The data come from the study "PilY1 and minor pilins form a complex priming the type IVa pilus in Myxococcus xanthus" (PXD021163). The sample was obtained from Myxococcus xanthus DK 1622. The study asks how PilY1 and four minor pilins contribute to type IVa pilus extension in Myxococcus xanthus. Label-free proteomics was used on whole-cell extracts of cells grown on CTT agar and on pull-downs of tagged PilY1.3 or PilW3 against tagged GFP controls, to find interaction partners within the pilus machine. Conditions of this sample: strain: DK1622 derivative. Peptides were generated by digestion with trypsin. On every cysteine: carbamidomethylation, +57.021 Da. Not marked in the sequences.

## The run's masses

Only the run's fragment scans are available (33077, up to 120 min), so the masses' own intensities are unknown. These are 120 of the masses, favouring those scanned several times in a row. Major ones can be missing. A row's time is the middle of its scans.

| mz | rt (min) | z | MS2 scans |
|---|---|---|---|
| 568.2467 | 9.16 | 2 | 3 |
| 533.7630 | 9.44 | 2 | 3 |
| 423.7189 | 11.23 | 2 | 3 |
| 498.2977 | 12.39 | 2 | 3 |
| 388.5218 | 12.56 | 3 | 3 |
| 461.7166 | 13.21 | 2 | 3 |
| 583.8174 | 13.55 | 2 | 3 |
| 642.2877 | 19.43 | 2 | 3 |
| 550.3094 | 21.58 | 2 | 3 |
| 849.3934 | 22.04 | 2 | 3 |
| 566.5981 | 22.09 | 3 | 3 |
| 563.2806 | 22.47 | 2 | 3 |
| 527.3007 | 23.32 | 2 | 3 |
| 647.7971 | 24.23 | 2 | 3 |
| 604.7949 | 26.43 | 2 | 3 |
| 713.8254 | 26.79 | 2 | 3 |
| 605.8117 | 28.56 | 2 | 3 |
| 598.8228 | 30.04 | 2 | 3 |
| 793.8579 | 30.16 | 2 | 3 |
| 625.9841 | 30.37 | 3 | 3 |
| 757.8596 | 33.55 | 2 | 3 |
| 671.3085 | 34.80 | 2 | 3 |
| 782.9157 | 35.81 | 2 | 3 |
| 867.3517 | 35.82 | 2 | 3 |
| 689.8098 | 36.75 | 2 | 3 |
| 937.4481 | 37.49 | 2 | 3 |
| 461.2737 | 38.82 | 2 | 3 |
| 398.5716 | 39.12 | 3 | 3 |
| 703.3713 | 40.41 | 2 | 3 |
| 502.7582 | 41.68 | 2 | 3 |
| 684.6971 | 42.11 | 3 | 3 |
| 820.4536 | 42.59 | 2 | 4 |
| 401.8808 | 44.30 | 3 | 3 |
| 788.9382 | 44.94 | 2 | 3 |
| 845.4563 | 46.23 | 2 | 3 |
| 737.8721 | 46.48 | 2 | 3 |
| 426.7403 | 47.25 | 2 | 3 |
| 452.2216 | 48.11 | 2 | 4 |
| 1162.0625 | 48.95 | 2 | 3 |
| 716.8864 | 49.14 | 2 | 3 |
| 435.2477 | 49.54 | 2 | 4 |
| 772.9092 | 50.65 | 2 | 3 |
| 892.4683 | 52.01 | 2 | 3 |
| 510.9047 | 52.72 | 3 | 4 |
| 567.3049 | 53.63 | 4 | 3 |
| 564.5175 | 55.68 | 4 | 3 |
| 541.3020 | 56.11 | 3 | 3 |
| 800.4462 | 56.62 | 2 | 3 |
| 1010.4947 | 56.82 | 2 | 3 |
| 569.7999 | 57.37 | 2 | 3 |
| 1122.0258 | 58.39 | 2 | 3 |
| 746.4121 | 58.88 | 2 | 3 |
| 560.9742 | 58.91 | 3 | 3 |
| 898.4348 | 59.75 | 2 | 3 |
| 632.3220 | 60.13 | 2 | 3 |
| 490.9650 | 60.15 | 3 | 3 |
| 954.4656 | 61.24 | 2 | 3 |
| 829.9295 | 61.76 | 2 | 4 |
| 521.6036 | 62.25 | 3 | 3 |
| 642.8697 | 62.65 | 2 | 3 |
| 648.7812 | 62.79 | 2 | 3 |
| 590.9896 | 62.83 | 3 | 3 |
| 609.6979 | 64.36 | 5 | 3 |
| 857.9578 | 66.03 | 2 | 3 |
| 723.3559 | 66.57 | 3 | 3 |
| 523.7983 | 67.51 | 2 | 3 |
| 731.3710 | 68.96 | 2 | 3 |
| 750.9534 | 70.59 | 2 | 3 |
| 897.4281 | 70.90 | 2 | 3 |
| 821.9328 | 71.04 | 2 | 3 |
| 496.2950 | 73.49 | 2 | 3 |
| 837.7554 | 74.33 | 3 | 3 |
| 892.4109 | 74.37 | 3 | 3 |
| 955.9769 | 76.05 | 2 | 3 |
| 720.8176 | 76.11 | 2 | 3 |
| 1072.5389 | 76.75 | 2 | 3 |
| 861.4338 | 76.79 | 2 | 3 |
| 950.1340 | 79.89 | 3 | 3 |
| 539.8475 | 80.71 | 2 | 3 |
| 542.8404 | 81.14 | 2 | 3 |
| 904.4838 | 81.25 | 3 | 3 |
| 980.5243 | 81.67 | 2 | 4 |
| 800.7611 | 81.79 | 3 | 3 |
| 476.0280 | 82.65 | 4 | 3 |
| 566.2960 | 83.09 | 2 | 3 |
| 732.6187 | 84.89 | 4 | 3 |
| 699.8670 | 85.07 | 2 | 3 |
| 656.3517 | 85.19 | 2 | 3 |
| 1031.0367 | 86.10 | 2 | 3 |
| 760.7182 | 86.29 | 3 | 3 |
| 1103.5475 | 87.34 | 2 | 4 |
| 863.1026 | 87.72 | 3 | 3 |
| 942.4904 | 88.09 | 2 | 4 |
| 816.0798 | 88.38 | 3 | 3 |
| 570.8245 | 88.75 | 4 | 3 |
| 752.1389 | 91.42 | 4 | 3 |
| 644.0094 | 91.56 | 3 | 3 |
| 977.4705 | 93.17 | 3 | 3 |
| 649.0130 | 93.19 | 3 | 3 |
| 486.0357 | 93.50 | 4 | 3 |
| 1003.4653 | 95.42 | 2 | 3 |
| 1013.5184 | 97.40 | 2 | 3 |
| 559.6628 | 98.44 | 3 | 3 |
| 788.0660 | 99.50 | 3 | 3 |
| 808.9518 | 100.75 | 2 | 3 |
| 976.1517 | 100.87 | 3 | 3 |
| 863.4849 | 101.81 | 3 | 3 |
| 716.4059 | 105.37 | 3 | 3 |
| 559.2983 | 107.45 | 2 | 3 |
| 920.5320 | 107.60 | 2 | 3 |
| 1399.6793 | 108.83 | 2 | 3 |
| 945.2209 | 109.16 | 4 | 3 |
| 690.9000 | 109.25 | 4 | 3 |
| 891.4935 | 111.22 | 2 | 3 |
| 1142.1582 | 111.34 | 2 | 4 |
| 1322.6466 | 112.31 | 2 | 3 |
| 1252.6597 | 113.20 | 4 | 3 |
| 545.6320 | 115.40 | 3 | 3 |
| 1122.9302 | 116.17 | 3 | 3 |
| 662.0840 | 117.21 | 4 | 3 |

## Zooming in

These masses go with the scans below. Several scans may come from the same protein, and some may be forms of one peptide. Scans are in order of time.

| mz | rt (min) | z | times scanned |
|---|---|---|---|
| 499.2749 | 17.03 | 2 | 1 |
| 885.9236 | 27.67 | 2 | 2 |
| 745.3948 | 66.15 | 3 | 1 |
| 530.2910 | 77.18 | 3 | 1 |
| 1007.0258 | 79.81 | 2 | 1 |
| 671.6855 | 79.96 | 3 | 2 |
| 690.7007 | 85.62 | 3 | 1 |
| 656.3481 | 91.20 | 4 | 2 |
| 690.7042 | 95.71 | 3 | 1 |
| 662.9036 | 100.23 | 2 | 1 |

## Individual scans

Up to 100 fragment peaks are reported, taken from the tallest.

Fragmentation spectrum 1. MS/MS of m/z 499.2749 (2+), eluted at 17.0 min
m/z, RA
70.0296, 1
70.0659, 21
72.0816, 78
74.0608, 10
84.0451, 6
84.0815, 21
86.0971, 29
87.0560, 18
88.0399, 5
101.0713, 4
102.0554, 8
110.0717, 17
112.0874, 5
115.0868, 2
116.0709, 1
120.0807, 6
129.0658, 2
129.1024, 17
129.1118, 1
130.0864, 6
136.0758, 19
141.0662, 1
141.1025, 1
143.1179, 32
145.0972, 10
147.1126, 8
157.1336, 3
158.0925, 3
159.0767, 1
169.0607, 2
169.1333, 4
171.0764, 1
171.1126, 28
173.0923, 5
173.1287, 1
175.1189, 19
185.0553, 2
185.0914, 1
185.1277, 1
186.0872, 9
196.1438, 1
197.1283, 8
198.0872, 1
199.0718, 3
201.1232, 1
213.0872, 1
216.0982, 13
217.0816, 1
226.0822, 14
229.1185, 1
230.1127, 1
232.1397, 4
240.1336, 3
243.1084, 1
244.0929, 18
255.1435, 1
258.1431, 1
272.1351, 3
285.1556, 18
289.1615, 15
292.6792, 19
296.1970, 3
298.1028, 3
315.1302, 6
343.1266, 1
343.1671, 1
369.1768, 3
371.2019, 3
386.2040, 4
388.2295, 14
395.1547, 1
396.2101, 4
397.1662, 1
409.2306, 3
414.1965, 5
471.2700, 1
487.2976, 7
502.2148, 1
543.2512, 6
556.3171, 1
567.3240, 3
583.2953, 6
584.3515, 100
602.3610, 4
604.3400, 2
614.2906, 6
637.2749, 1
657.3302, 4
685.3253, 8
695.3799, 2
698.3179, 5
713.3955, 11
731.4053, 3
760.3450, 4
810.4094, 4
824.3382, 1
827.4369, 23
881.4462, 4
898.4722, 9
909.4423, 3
Sequence: VANEPVVGGR [99%]
Protein: Sigma-54 dependent transcriptional regulator, Fis family (MXAN_5048, Q1D2C0)
Fragment annotation: 70.0659 = imm P | 72.0816 = imm V | 84.0451 = imm E-H2O | 87.0560 = imm N | 102.0554 = imm E | 112.0874 = imm R-NH3 | 129.1118 = imm R | 143.1179 = a2 | 158.0925 = y1-NH3 | 169.1333 = int. PV-CO | 171.1126 = b2 | 175.1189 = y1 | 186.0872 = int. AN | 197.1283 = int. PV | 216.0982 = int. NE-CO | 226.0822 = int. NE-H2O | 232.1397 = y2 | 244.0929 = int. NE | 272.1351 = y3-NH3 | 285.1556 = b3 | 289.1615 = y3 | 292.6792 = y6(2+) | 296.1970 = int. PVV | 315.1302 = int. ANE | 371.2019 = y4-NH3 | 386.2040 = a4 | 388.2295 = y4 | 414.1965 = b4 | 487.2976 = y5 | 567.3240 = y6-NH3 | 584.3515 = y6 | 695.3799 = y7-H2O | 713.3955 = y7 | 810.4094 = y8-NH3 | 827.4369 = y8 | 881.4462 = y9-NH3 | 898.4722 = y9

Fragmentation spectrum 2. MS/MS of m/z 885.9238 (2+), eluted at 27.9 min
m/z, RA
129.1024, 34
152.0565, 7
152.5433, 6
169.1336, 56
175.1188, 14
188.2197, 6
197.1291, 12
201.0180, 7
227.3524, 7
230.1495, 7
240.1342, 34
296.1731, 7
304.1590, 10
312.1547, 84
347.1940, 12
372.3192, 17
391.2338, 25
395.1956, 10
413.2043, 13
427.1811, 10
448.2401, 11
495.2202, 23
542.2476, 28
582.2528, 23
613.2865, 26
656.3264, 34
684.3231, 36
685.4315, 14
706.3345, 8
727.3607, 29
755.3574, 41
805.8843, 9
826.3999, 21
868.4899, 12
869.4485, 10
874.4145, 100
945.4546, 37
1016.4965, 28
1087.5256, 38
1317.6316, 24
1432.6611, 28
Sequence: AAPVDTEAAAPAEETKAE [99%]
Protein: Large ribosomal subunit protein bL17 (rplQ, Q1D747)
Fragment annotation: 169.1336 = int. PV-CO | 197.1291 = int. PV | 230.1495 = int. TK | 240.1342 = b3 | 312.1547 = int. PVD | 347.1940 = y3 | 413.2043 = int. PVDT | 427.1811 = int. PAEE | 448.2401 = y4 | 542.2476 = int. PVDTE | 613.2865 = int. PVDTEA | 656.3264 = a7 | 684.3231 = b7 | 706.3345 = y6 | 727.3607 = a8 | 755.3574 = b8 | 805.8843 = y16-H2O(2+) | 826.3999 = b9 | 874.4145 = y8 | 945.4546 = y9 | 1016.4965 = y10 | 1087.5256 = y11 | 1317.6316 = y13 | 1432.6611 = y14

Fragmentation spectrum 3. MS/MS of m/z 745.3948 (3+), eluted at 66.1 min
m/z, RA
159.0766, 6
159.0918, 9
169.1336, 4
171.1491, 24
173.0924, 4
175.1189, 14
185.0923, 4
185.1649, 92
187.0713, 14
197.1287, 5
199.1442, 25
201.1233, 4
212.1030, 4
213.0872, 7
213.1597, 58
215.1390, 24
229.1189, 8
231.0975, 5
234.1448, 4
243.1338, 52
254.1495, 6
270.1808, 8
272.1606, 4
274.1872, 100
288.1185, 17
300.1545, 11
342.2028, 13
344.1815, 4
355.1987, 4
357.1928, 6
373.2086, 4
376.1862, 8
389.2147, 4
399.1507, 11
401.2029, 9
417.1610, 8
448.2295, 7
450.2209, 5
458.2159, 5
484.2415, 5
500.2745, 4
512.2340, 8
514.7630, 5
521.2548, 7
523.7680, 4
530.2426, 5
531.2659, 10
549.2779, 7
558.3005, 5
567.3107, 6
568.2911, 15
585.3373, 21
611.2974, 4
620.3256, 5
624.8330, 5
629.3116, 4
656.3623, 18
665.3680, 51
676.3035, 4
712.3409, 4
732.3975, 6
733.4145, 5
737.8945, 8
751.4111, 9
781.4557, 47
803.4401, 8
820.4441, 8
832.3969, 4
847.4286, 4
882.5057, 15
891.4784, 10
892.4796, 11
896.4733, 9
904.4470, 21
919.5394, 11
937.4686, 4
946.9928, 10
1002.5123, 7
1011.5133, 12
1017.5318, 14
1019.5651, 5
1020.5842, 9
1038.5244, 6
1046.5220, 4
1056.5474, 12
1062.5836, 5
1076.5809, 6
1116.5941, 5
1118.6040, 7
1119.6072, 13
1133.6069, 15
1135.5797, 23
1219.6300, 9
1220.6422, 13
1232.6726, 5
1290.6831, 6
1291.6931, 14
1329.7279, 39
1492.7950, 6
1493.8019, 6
Sequence: VLETGEIYPVGGHTPVPVDVR [90%]
Protein: Sigma-54 dependent transcriptional regulator, Fis family (MXAN_5048, Q1D2C0)
Fragment annotation: 159.0766 = int. TG | 169.1336 = int. PV-CO | 175.1189 = y1 | 185.1649 = a2 | 187.0713 = int. GE | 197.1287 = int. PV | 213.0872 = int. ET-H2O | 213.1597 = b2 | 215.1390 = int. LE-CO | 231.0975 = int. ET | 243.1338 = int. LE | 254.1495 = int. PVG | 274.1872 = y2 | 288.1185 = int. ETG | 300.1545 = int. GEI | 342.2028 = b3 | 344.1815 = int. LET | 389.2147 = y3 | 401.2029 = int. LETG | 417.1610 = int. ETGE | 448.2295 = int. PVGGH | 500.2745 = b5 | 549.2779 = int. PVGGHT | 558.3005 = y11-H2O(2+) | 567.3107 = y11(2+) | 585.3373 = y5 | 611.2974 = b6-H2O | 629.3116 = b6 | 656.3623 = y13-H2O(2+) | 665.3680 = y13(2+) | 737.8945 = y14-H2O(2+) | 781.4557 = y7 | 803.4401 = y15(2+) | 882.5057 = y8 | 896.4733 = y17(2+) | 946.9928 = y18(2+) | 1002.5123 = b9 | 1011.5133 = y19(2+) | 1019.5651 = y9 | 1076.5809 = y10 | 1133.6069 = y11 | 1232.6726 = y12 | 1329.7279 = y13 | 1492.7950 = y14 | 1493.8019 = y14 13C
Apparently also in the isolation window: VVATGGLASLVASESK, 2+, precursor 744.92. Ions: 199.1442 = b2 | 234.1448 = y2 | 270.1808 = b3 | 450.2209 = y4 | 521.2548 = y5 | 620.3256 = y6 | 733.4145 = y7 | 820.4441 = y8 | 891.4784 = y9 | 1118.6040 = y12 | 1290.6831 = y14

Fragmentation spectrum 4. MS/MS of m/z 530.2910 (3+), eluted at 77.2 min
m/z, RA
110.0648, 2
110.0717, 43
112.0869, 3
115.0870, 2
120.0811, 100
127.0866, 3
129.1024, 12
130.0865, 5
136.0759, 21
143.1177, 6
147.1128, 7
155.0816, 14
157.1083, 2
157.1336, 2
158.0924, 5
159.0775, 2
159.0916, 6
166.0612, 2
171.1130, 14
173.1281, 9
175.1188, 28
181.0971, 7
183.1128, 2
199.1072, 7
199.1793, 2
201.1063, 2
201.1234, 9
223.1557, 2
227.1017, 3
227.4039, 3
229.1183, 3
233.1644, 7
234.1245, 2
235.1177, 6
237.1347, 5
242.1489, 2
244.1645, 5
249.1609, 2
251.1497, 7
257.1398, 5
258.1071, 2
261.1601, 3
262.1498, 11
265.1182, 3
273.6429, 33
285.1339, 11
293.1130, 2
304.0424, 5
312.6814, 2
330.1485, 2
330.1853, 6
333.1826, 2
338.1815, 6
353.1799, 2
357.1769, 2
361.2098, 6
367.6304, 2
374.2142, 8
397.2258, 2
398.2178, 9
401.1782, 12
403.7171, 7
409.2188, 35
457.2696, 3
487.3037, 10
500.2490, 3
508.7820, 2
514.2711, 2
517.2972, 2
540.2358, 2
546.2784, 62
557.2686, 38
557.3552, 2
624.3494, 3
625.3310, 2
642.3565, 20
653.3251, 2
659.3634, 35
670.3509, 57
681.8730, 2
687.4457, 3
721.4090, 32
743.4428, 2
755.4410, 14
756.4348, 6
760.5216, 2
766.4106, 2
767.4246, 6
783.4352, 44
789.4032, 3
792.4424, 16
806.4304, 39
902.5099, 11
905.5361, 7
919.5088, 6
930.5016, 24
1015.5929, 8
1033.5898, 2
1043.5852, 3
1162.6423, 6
Sequence: REDVGLLFLHFSR [99%]
Protein: Sigma-54 dependent transcriptional regulator, Fis family (MXAN_5048, Q1D2C0)
Fragment annotation: 110.0717 = imm H | 112.0869 = imm R-NH3 | 120.0811 = imm F | 143.1177 = int. GL-CO | 157.1083 = y1-H2O | 158.0924 = y1-NH3 | 171.1130 = int. GL | 175.1188 = y1 | 223.1557 = int. LH-CO | 233.1644 = int. LF-CO | 251.1497 = int. LH | 257.1398 = int. HF-CO | 261.1601 = int. LF | 262.1498 = y2 | 273.6429 = y4(2+) | 285.1339 = int. HF | 330.1853 = y5(2+) | 398.2178 = int. FLH | 401.1782 = b3 | 403.7171 = y6(2+) | 409.2188 = y3 | 500.2490 = b4 | 540.2358 = b5-NH3 | 546.2784 = y4 | 557.2686 = b5 | 642.3565 = a6 | 653.3251 = b6-NH3 | 659.3634 = y5 | 670.3509 = b6 | 755.4410 = a7 | 766.4106 = b7-NH3 | 783.4352 = b7 | 789.4032 = y6-NH3 | 806.4304 = y6 | 902.5099 = a8 | 919.5088 = y7 | 930.5016 = b8 | 1015.5929 = a9 | 1043.5852 = b9 | 1162.6423 = b10-H2O

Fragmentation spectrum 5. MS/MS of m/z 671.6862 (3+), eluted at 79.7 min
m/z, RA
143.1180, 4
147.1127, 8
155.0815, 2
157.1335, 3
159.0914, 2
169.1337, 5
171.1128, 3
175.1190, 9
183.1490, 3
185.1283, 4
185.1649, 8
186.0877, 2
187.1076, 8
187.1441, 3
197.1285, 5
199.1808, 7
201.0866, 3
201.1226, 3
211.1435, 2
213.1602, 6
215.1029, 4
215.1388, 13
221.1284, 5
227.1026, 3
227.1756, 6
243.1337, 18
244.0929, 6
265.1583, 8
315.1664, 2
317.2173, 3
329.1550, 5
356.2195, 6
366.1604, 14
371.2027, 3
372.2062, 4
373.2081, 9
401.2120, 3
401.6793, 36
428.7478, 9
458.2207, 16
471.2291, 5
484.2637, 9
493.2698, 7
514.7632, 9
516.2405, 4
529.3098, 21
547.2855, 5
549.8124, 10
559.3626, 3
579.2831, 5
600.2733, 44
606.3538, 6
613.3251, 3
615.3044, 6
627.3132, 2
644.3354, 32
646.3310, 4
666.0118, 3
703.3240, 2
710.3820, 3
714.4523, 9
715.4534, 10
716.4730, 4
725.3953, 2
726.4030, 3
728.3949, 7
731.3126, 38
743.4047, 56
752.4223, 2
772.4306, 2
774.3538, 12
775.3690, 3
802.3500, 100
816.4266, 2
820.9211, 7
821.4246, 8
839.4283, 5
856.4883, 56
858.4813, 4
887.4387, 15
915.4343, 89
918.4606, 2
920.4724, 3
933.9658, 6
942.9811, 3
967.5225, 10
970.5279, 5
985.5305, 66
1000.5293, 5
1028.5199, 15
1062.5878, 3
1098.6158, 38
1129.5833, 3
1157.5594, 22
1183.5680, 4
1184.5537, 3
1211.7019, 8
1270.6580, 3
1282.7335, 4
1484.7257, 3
Sequence: RGDAAEMALLELVDRPEK [99%]
Protein: Large ribosomal subunit protein bL17 (rplQ, Q1D747)
Fragment annotation: 147.1127 = y1 | 157.1335 = int. AL-CO | 185.1283 = int. AL | 185.1649 = int. LV-CO | 187.1076 = y3(2+) | 199.1808 = int. LL-CO | 201.0866 = int. AE | 213.1602 = int. LV | 215.1029 = int. VD | 215.1388 = int. LE-CO | 227.1026 = int. PE | 227.1756 = int. LL | 243.1337 = int. LE | 244.0929 = int. GDA | 265.1583 = y4(2+) | 329.1550 = b3 | 356.2195 = int. LLE | 366.1604 = b7(2+) | 371.2027 = int. VDR | 372.2062 = y6(2+) | 373.2081 = y3 | 401.6793 = b8(2+) | 428.7478 = y7(2+) | 458.2207 = b9(2+) | 471.2291 = b5 | 484.2637 = y8-H2O(2+) | 493.2698 = y8(2+) | 514.7632 = b10(2+) | 529.3098 = y4 | 549.8124 = y9(2+) | 579.2831 = b11(2+) | 600.2733 = b6 | 606.3538 = y10(2+) | 627.3132 = y5-NH3 | 644.3354 = y5 | 666.0118 = precursor-NH3(3+) | 725.3953 = y6-H2O | 731.3126 = b7 | 743.4047 = y6 | 774.3538 = a8 | 802.3500 = b8 | 820.9211 = b15(2+) | 821.4246 = b15(2+) 13C | 856.4883 = y7 | 887.4387 = a9 | 915.4343 = b9 | 933.9658 = b17(2+) | 967.5225 = y8-H2O | 985.5305 = y8 | 1000.5293 = a10 | 1028.5199 = b10 | 1098.6158 = y9 | 1157.5594 = b11 | 1211.7019 = y10 | 1282.7335 = y11

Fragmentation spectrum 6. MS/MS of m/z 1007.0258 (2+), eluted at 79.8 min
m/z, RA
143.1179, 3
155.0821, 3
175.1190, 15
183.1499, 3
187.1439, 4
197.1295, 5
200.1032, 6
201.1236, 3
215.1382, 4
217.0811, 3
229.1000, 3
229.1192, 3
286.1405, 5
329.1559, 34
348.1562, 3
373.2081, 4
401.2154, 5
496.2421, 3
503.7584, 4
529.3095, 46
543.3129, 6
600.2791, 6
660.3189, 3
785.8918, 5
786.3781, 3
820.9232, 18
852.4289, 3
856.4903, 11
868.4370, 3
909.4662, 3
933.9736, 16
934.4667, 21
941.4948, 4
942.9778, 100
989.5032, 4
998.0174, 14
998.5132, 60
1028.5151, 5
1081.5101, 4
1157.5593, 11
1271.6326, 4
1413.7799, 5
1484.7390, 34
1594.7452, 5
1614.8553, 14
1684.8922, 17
The same neutral mass as scan 5, at another charge and at about the same time. Shared peaks include that scan's b6, b10, b11, b15(2+), b17(2+), y3, y4 and y7.
Sequence: RGDAAEMALLELVDRPEK [90%]
Protein: Large ribosomal subunit protein bL17 (rplQ, Q1D747)
Fragment annotation: 329.1559 = b3 | 373.2081 = y3 | 529.3095 = y4 | 600.2791 = b6 | 820.9232 = b15(2+) | 856.4903 = y7 | 933.9736 = b17(2+) | 998.0174 = precursor-H2O(2+) | 998.5132 = precursor-NH3(2+) | 1028.5151 = b10 | 1157.5593 = b11 | 1413.7799 = y12 | 1484.7390 = b14 | 1684.8922 = y15

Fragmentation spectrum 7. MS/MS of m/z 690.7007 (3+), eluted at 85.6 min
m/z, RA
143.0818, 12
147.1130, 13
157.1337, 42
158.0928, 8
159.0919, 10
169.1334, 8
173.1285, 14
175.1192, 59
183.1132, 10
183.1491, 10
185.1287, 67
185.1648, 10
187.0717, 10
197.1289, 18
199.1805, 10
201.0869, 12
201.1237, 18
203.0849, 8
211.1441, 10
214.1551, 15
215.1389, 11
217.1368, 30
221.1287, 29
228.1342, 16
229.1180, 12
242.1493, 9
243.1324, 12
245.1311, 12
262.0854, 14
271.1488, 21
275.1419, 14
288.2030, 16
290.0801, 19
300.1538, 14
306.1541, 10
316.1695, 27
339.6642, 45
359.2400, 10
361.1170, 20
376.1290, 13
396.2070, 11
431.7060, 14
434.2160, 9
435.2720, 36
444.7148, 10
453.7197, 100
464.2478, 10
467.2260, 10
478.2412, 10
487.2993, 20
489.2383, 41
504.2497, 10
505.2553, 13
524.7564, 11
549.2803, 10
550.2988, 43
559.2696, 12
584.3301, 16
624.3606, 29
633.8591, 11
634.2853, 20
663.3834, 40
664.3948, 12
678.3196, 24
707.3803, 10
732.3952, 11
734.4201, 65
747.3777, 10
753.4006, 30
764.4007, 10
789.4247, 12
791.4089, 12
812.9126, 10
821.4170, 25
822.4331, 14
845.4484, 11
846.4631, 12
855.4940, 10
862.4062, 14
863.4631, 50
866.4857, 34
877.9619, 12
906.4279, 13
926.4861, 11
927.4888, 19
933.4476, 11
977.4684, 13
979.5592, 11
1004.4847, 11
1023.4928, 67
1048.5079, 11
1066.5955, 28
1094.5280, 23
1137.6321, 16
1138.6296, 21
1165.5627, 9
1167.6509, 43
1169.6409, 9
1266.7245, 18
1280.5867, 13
Sequence: LAMLNNM[Oxidation]VTSLLEHQAIR [99%]
Protein: Large ribosomal subunit protein bL17 (rplQ, Q1D747)
Fragment annotation: 157.1337 = a2 | 158.0928 = y1-NH3 | 175.1192 = y1 | 185.1287 = b2 | 288.2030 = y2 | 316.1695 = b3 | 359.2400 = y3 | 376.1290 = int. NNM[Oxidation] | 487.2993 = y4 | 584.3301 = y10(2+) | 624.3606 = y5 | 633.8591 = y11(2+) | 707.3803 = y12(2+) | 753.4006 = y6 | 764.4007 = y13(2+) | 789.4247 = y14-CH4SO(2+) | 812.9126 = y14-NH3(2+) | 821.4170 = y14(2+) | 866.4857 = y7 | 877.9619 = y15(2+) | 979.5592 = y8 | 1004.4847 = b9 | 1066.5955 = y9 | 1167.6509 = y10 | 1266.7245 = y11

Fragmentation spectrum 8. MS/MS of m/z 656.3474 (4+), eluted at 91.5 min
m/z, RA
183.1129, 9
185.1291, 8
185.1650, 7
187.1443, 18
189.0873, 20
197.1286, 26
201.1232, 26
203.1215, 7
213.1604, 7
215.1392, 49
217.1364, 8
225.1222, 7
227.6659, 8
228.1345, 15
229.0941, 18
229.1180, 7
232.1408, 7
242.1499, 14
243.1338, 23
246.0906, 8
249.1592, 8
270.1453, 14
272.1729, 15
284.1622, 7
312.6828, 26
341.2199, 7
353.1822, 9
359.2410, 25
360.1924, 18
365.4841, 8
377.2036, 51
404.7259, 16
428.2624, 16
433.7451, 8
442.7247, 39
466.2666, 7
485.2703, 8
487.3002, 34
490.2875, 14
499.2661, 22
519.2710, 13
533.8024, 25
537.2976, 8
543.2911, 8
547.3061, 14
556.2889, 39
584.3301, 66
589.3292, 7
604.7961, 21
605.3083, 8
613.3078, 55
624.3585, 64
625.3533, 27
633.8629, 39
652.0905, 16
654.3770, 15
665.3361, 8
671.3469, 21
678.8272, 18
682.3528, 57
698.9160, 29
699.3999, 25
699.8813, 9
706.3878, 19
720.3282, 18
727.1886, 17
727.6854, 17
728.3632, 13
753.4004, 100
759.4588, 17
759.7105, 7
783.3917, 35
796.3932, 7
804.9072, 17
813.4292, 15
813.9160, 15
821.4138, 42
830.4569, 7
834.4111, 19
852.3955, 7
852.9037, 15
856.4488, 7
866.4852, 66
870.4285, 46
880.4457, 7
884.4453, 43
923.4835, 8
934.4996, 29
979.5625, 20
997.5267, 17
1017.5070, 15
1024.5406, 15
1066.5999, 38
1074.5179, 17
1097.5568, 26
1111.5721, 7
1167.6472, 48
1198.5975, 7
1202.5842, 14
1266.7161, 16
Compared with scan 7, the neutral mass is about 552.28 Da heavier. The peaks in common include that scan's y5, y7, y8, y9, y10, y10(2+), y11 and y11(2+).
Sequence: STSHRLAMLNNMVTSLLEHQAIR [99%]
Protein: Large ribosomal subunit protein bL17 (rplQ, Q1D747)
Fragment annotation: 183.1129 = int. VT-H2O | 185.1291 = int. LA | 189.0873 = b2 | 201.1232 = int. VT | 228.1345 = int. LN | 229.0941 = int. NN | 246.0906 = int. NM | 312.6828 = y5(2+) | 359.2410 = y3 | 377.2036 = b7(2+) | 433.7451 = y7(2+) | 442.7247 = b8(2+) | 487.3002 = y4 | 490.2875 = y8(2+) | 499.2661 = b9(2+) | 533.8024 = y9(2+) | 556.2889 = b10(2+) | 584.3301 = y10(2+) | 604.7961 = b11-NH3(2+) | 613.3078 = b11(2+) | 624.3585 = y5 | 625.3533 = y11-NH3(2+) | 633.8629 = y11(2+) | 652.0905 = precursor-NH3(4+) | 665.3361 = b6-NH3 | 678.8272 = b12(2+) | 728.3632 = b13(2+) | 753.4004 = b7 | 804.9072 = y14-NH3(2+) | 813.4292 = y14(2+) | 856.4488 = a8 | 866.4852 = y7 | 870.4285 = b16-NH3(2+) | 884.4453 = b8 | 979.5625 = y8 | 997.5267 = b9 | 1066.5999 = y9 | 1111.5721 = b10 | 1167.6472 = y10 | 1266.7161 = y11
Apparently also in the isolation window: ELAGLAVIGAGFSTGSTVYR, 3+, precursor 657.02. Ions: 243.1338 = b2 | 682.3528 = y6 | 1017.5070 = y9 | 1074.5179 = y10 | 1202.5842 = y12

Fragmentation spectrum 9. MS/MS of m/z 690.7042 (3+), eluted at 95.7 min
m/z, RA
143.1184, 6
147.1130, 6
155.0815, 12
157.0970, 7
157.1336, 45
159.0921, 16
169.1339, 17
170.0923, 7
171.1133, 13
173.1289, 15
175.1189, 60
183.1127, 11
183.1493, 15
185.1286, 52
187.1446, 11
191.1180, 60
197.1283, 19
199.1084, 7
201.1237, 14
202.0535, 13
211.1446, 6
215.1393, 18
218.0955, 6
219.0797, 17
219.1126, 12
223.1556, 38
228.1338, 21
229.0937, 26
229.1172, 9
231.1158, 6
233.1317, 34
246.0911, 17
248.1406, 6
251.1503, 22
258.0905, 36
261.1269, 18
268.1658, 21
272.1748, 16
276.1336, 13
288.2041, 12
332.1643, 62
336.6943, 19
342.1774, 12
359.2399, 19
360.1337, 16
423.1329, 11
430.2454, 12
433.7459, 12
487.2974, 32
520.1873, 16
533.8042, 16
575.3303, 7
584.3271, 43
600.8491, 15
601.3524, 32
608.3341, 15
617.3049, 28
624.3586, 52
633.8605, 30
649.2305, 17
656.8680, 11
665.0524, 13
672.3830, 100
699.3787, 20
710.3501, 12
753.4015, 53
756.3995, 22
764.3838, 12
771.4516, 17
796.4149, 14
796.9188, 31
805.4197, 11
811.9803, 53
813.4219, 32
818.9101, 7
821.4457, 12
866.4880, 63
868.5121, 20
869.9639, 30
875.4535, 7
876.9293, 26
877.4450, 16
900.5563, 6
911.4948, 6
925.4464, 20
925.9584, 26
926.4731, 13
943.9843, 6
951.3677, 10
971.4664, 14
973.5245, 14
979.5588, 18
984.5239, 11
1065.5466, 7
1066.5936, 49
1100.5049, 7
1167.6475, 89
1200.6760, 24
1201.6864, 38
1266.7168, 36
Same precursor as scan 7, but 10 min later. A modification may sit on another residue here, which would move the fragments between the two sites. Recurring here: that scan's y6, y7, y8, y9, y10, y10(2+), y11 and y11(2+).
Sequence: LAM[Oxidation]LNNMVTSLLEHQAIR [90%]
Protein: Large ribosomal subunit protein bL17 (rplQ, Q1D747)
Fragment annotation: 157.1336 = a2 | 175.1189 = y1 | 185.1286 = b2 | 268.1658 = b3-CH4SO | 288.2041 = y2 | 332.1643 = b3 | 342.1774 = int. LNN | 359.2399 = y3 | 360.1337 = int. NNM | 433.7459 = y7(2+) | 487.2974 = y4 | 533.8042 = y9(2+) | 575.3303 = y10-H2O(2+) | 584.3271 = y10(2+) | 624.3586 = y5 | 633.8605 = y11(2+) | 699.3787 = y12(2+) | 753.4015 = y6 | 756.3995 = y13(2+) | 813.4219 = y14(2+) | 866.4880 = y7 | 869.9639 = y15(2+) | 979.5588 = y8 | 1066.5936 = y9 | 1167.6475 = y10 | 1266.7168 = y11

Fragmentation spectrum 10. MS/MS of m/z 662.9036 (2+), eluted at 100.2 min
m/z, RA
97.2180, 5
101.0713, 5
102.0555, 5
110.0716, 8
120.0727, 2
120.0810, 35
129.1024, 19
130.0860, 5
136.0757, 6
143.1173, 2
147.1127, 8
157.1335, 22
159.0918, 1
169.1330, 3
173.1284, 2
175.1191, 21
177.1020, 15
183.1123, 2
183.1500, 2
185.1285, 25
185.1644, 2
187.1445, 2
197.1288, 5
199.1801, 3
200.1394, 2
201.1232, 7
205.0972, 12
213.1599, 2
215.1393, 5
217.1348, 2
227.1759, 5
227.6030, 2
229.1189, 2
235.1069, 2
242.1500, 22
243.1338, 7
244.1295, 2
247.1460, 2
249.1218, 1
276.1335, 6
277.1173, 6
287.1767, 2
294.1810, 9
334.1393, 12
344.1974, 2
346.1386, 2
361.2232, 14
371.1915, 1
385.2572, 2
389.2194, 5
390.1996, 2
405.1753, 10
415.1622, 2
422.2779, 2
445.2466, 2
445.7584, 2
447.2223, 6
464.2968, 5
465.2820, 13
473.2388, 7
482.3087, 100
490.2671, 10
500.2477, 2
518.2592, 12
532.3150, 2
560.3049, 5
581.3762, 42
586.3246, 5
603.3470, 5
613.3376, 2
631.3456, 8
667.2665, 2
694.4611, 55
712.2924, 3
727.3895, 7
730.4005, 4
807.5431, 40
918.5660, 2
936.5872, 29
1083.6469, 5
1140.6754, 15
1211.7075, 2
Sequence: LAGFEILVPPLR [99%]
Protein: Sigma-54 dependent transcriptional regulator, Fis family (MXAN_5048, Q1D2C0)
Fragment annotation: 102.0555 = imm E | 120.0810 = imm F | 157.1335 = a2 | 169.1330 = int. VP-CO | 175.1191 = y1 | 177.1020 = int. GF-CO | 185.1285 = b2 | 185.1644 = int. LV-CO | 197.1288 = int. VP | 199.1801 = int. IL-CO | 205.0972 = int. GF | 213.1599 = int. LV | 215.1393 = int. EI-CO | 227.1759 = int. IL | 242.1500 = b3 | 243.1338 = int. EI | 249.1218 = int. FE-CO | 276.1335 = int. AGF | 277.1173 = int. FE | 294.1810 = int. VPP | 334.1393 = int. GFE | 361.2232 = a4 | 385.2572 = y3 | 389.2194 = b4 | 390.1996 = int. FEI | 405.1753 = int. AGFE | 447.2223 = int. GFEI | 464.2968 = y4-H2O | 465.2820 = y4-NH3 | 482.3087 = y4 | 490.2671 = a5 | 500.2477 = b5-H2O | 518.2592 = b5 | 581.3762 = y5 | 603.3470 = a6 | 613.3376 = b6-H2O | 631.3456 = b6 | 694.4611 = y6 | 807.5431 = y7 | 936.5872 = y8 | 1083.6469 = y9 | 1140.6754 = y10 | 1211.7075 = y11

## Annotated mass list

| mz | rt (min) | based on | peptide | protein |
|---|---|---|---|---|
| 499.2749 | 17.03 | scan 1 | VANEPVVGGR | Sigma-54 dependent transcriptional regulator, Fis family (Q1D2C0) |
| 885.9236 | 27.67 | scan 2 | AAPVDTEAAAPAEETKAE | rplQ |
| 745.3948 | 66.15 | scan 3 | VLETGEIYPVGGHTPVPVDVR | Sigma-54 dependent transcriptional regulator, Fis family (Q1D2C0) |
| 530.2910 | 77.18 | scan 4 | REDVGLLFLHFSR | Sigma-54 dependent transcriptional regulator, Fis family (Q1D2C0) |
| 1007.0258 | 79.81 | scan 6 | RGDAAEMALLELVDRPEK | rplQ |
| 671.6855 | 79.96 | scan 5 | RGDAAEMALLELVDRPEK | rplQ |
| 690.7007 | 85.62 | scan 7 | LAMLNNM[Oxidation]VTSLLEHQAIR | rplQ |
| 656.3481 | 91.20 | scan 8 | STSHRLAMLNNMVTSLLEHQAIR | rplQ |
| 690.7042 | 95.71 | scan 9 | LAM[Oxidation]LNNMVTSLLEHQAIR | rplQ |
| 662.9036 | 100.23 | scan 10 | LAGFEILVPPLR | Sigma-54 dependent transcriptional regulator, Fis family (Q1D2C0) |

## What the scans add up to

- Scans 1, 3, 4 and 10: 4 peptides of Sigma-54 dependent transcriptional regulator, Fis family (MXAN_5048, Q1D2C0). These scans cover residues 102-111, 265-285, 311-322 and 325-337 of its 529 residues.
- Scans 2, 5, 6, 7, 8 and 9: 4 peptides of Large ribosomal subunit protein bL17 (rplQ, Q1D747). These scans cover residues 13-35 and 104-139 of its 139 residues.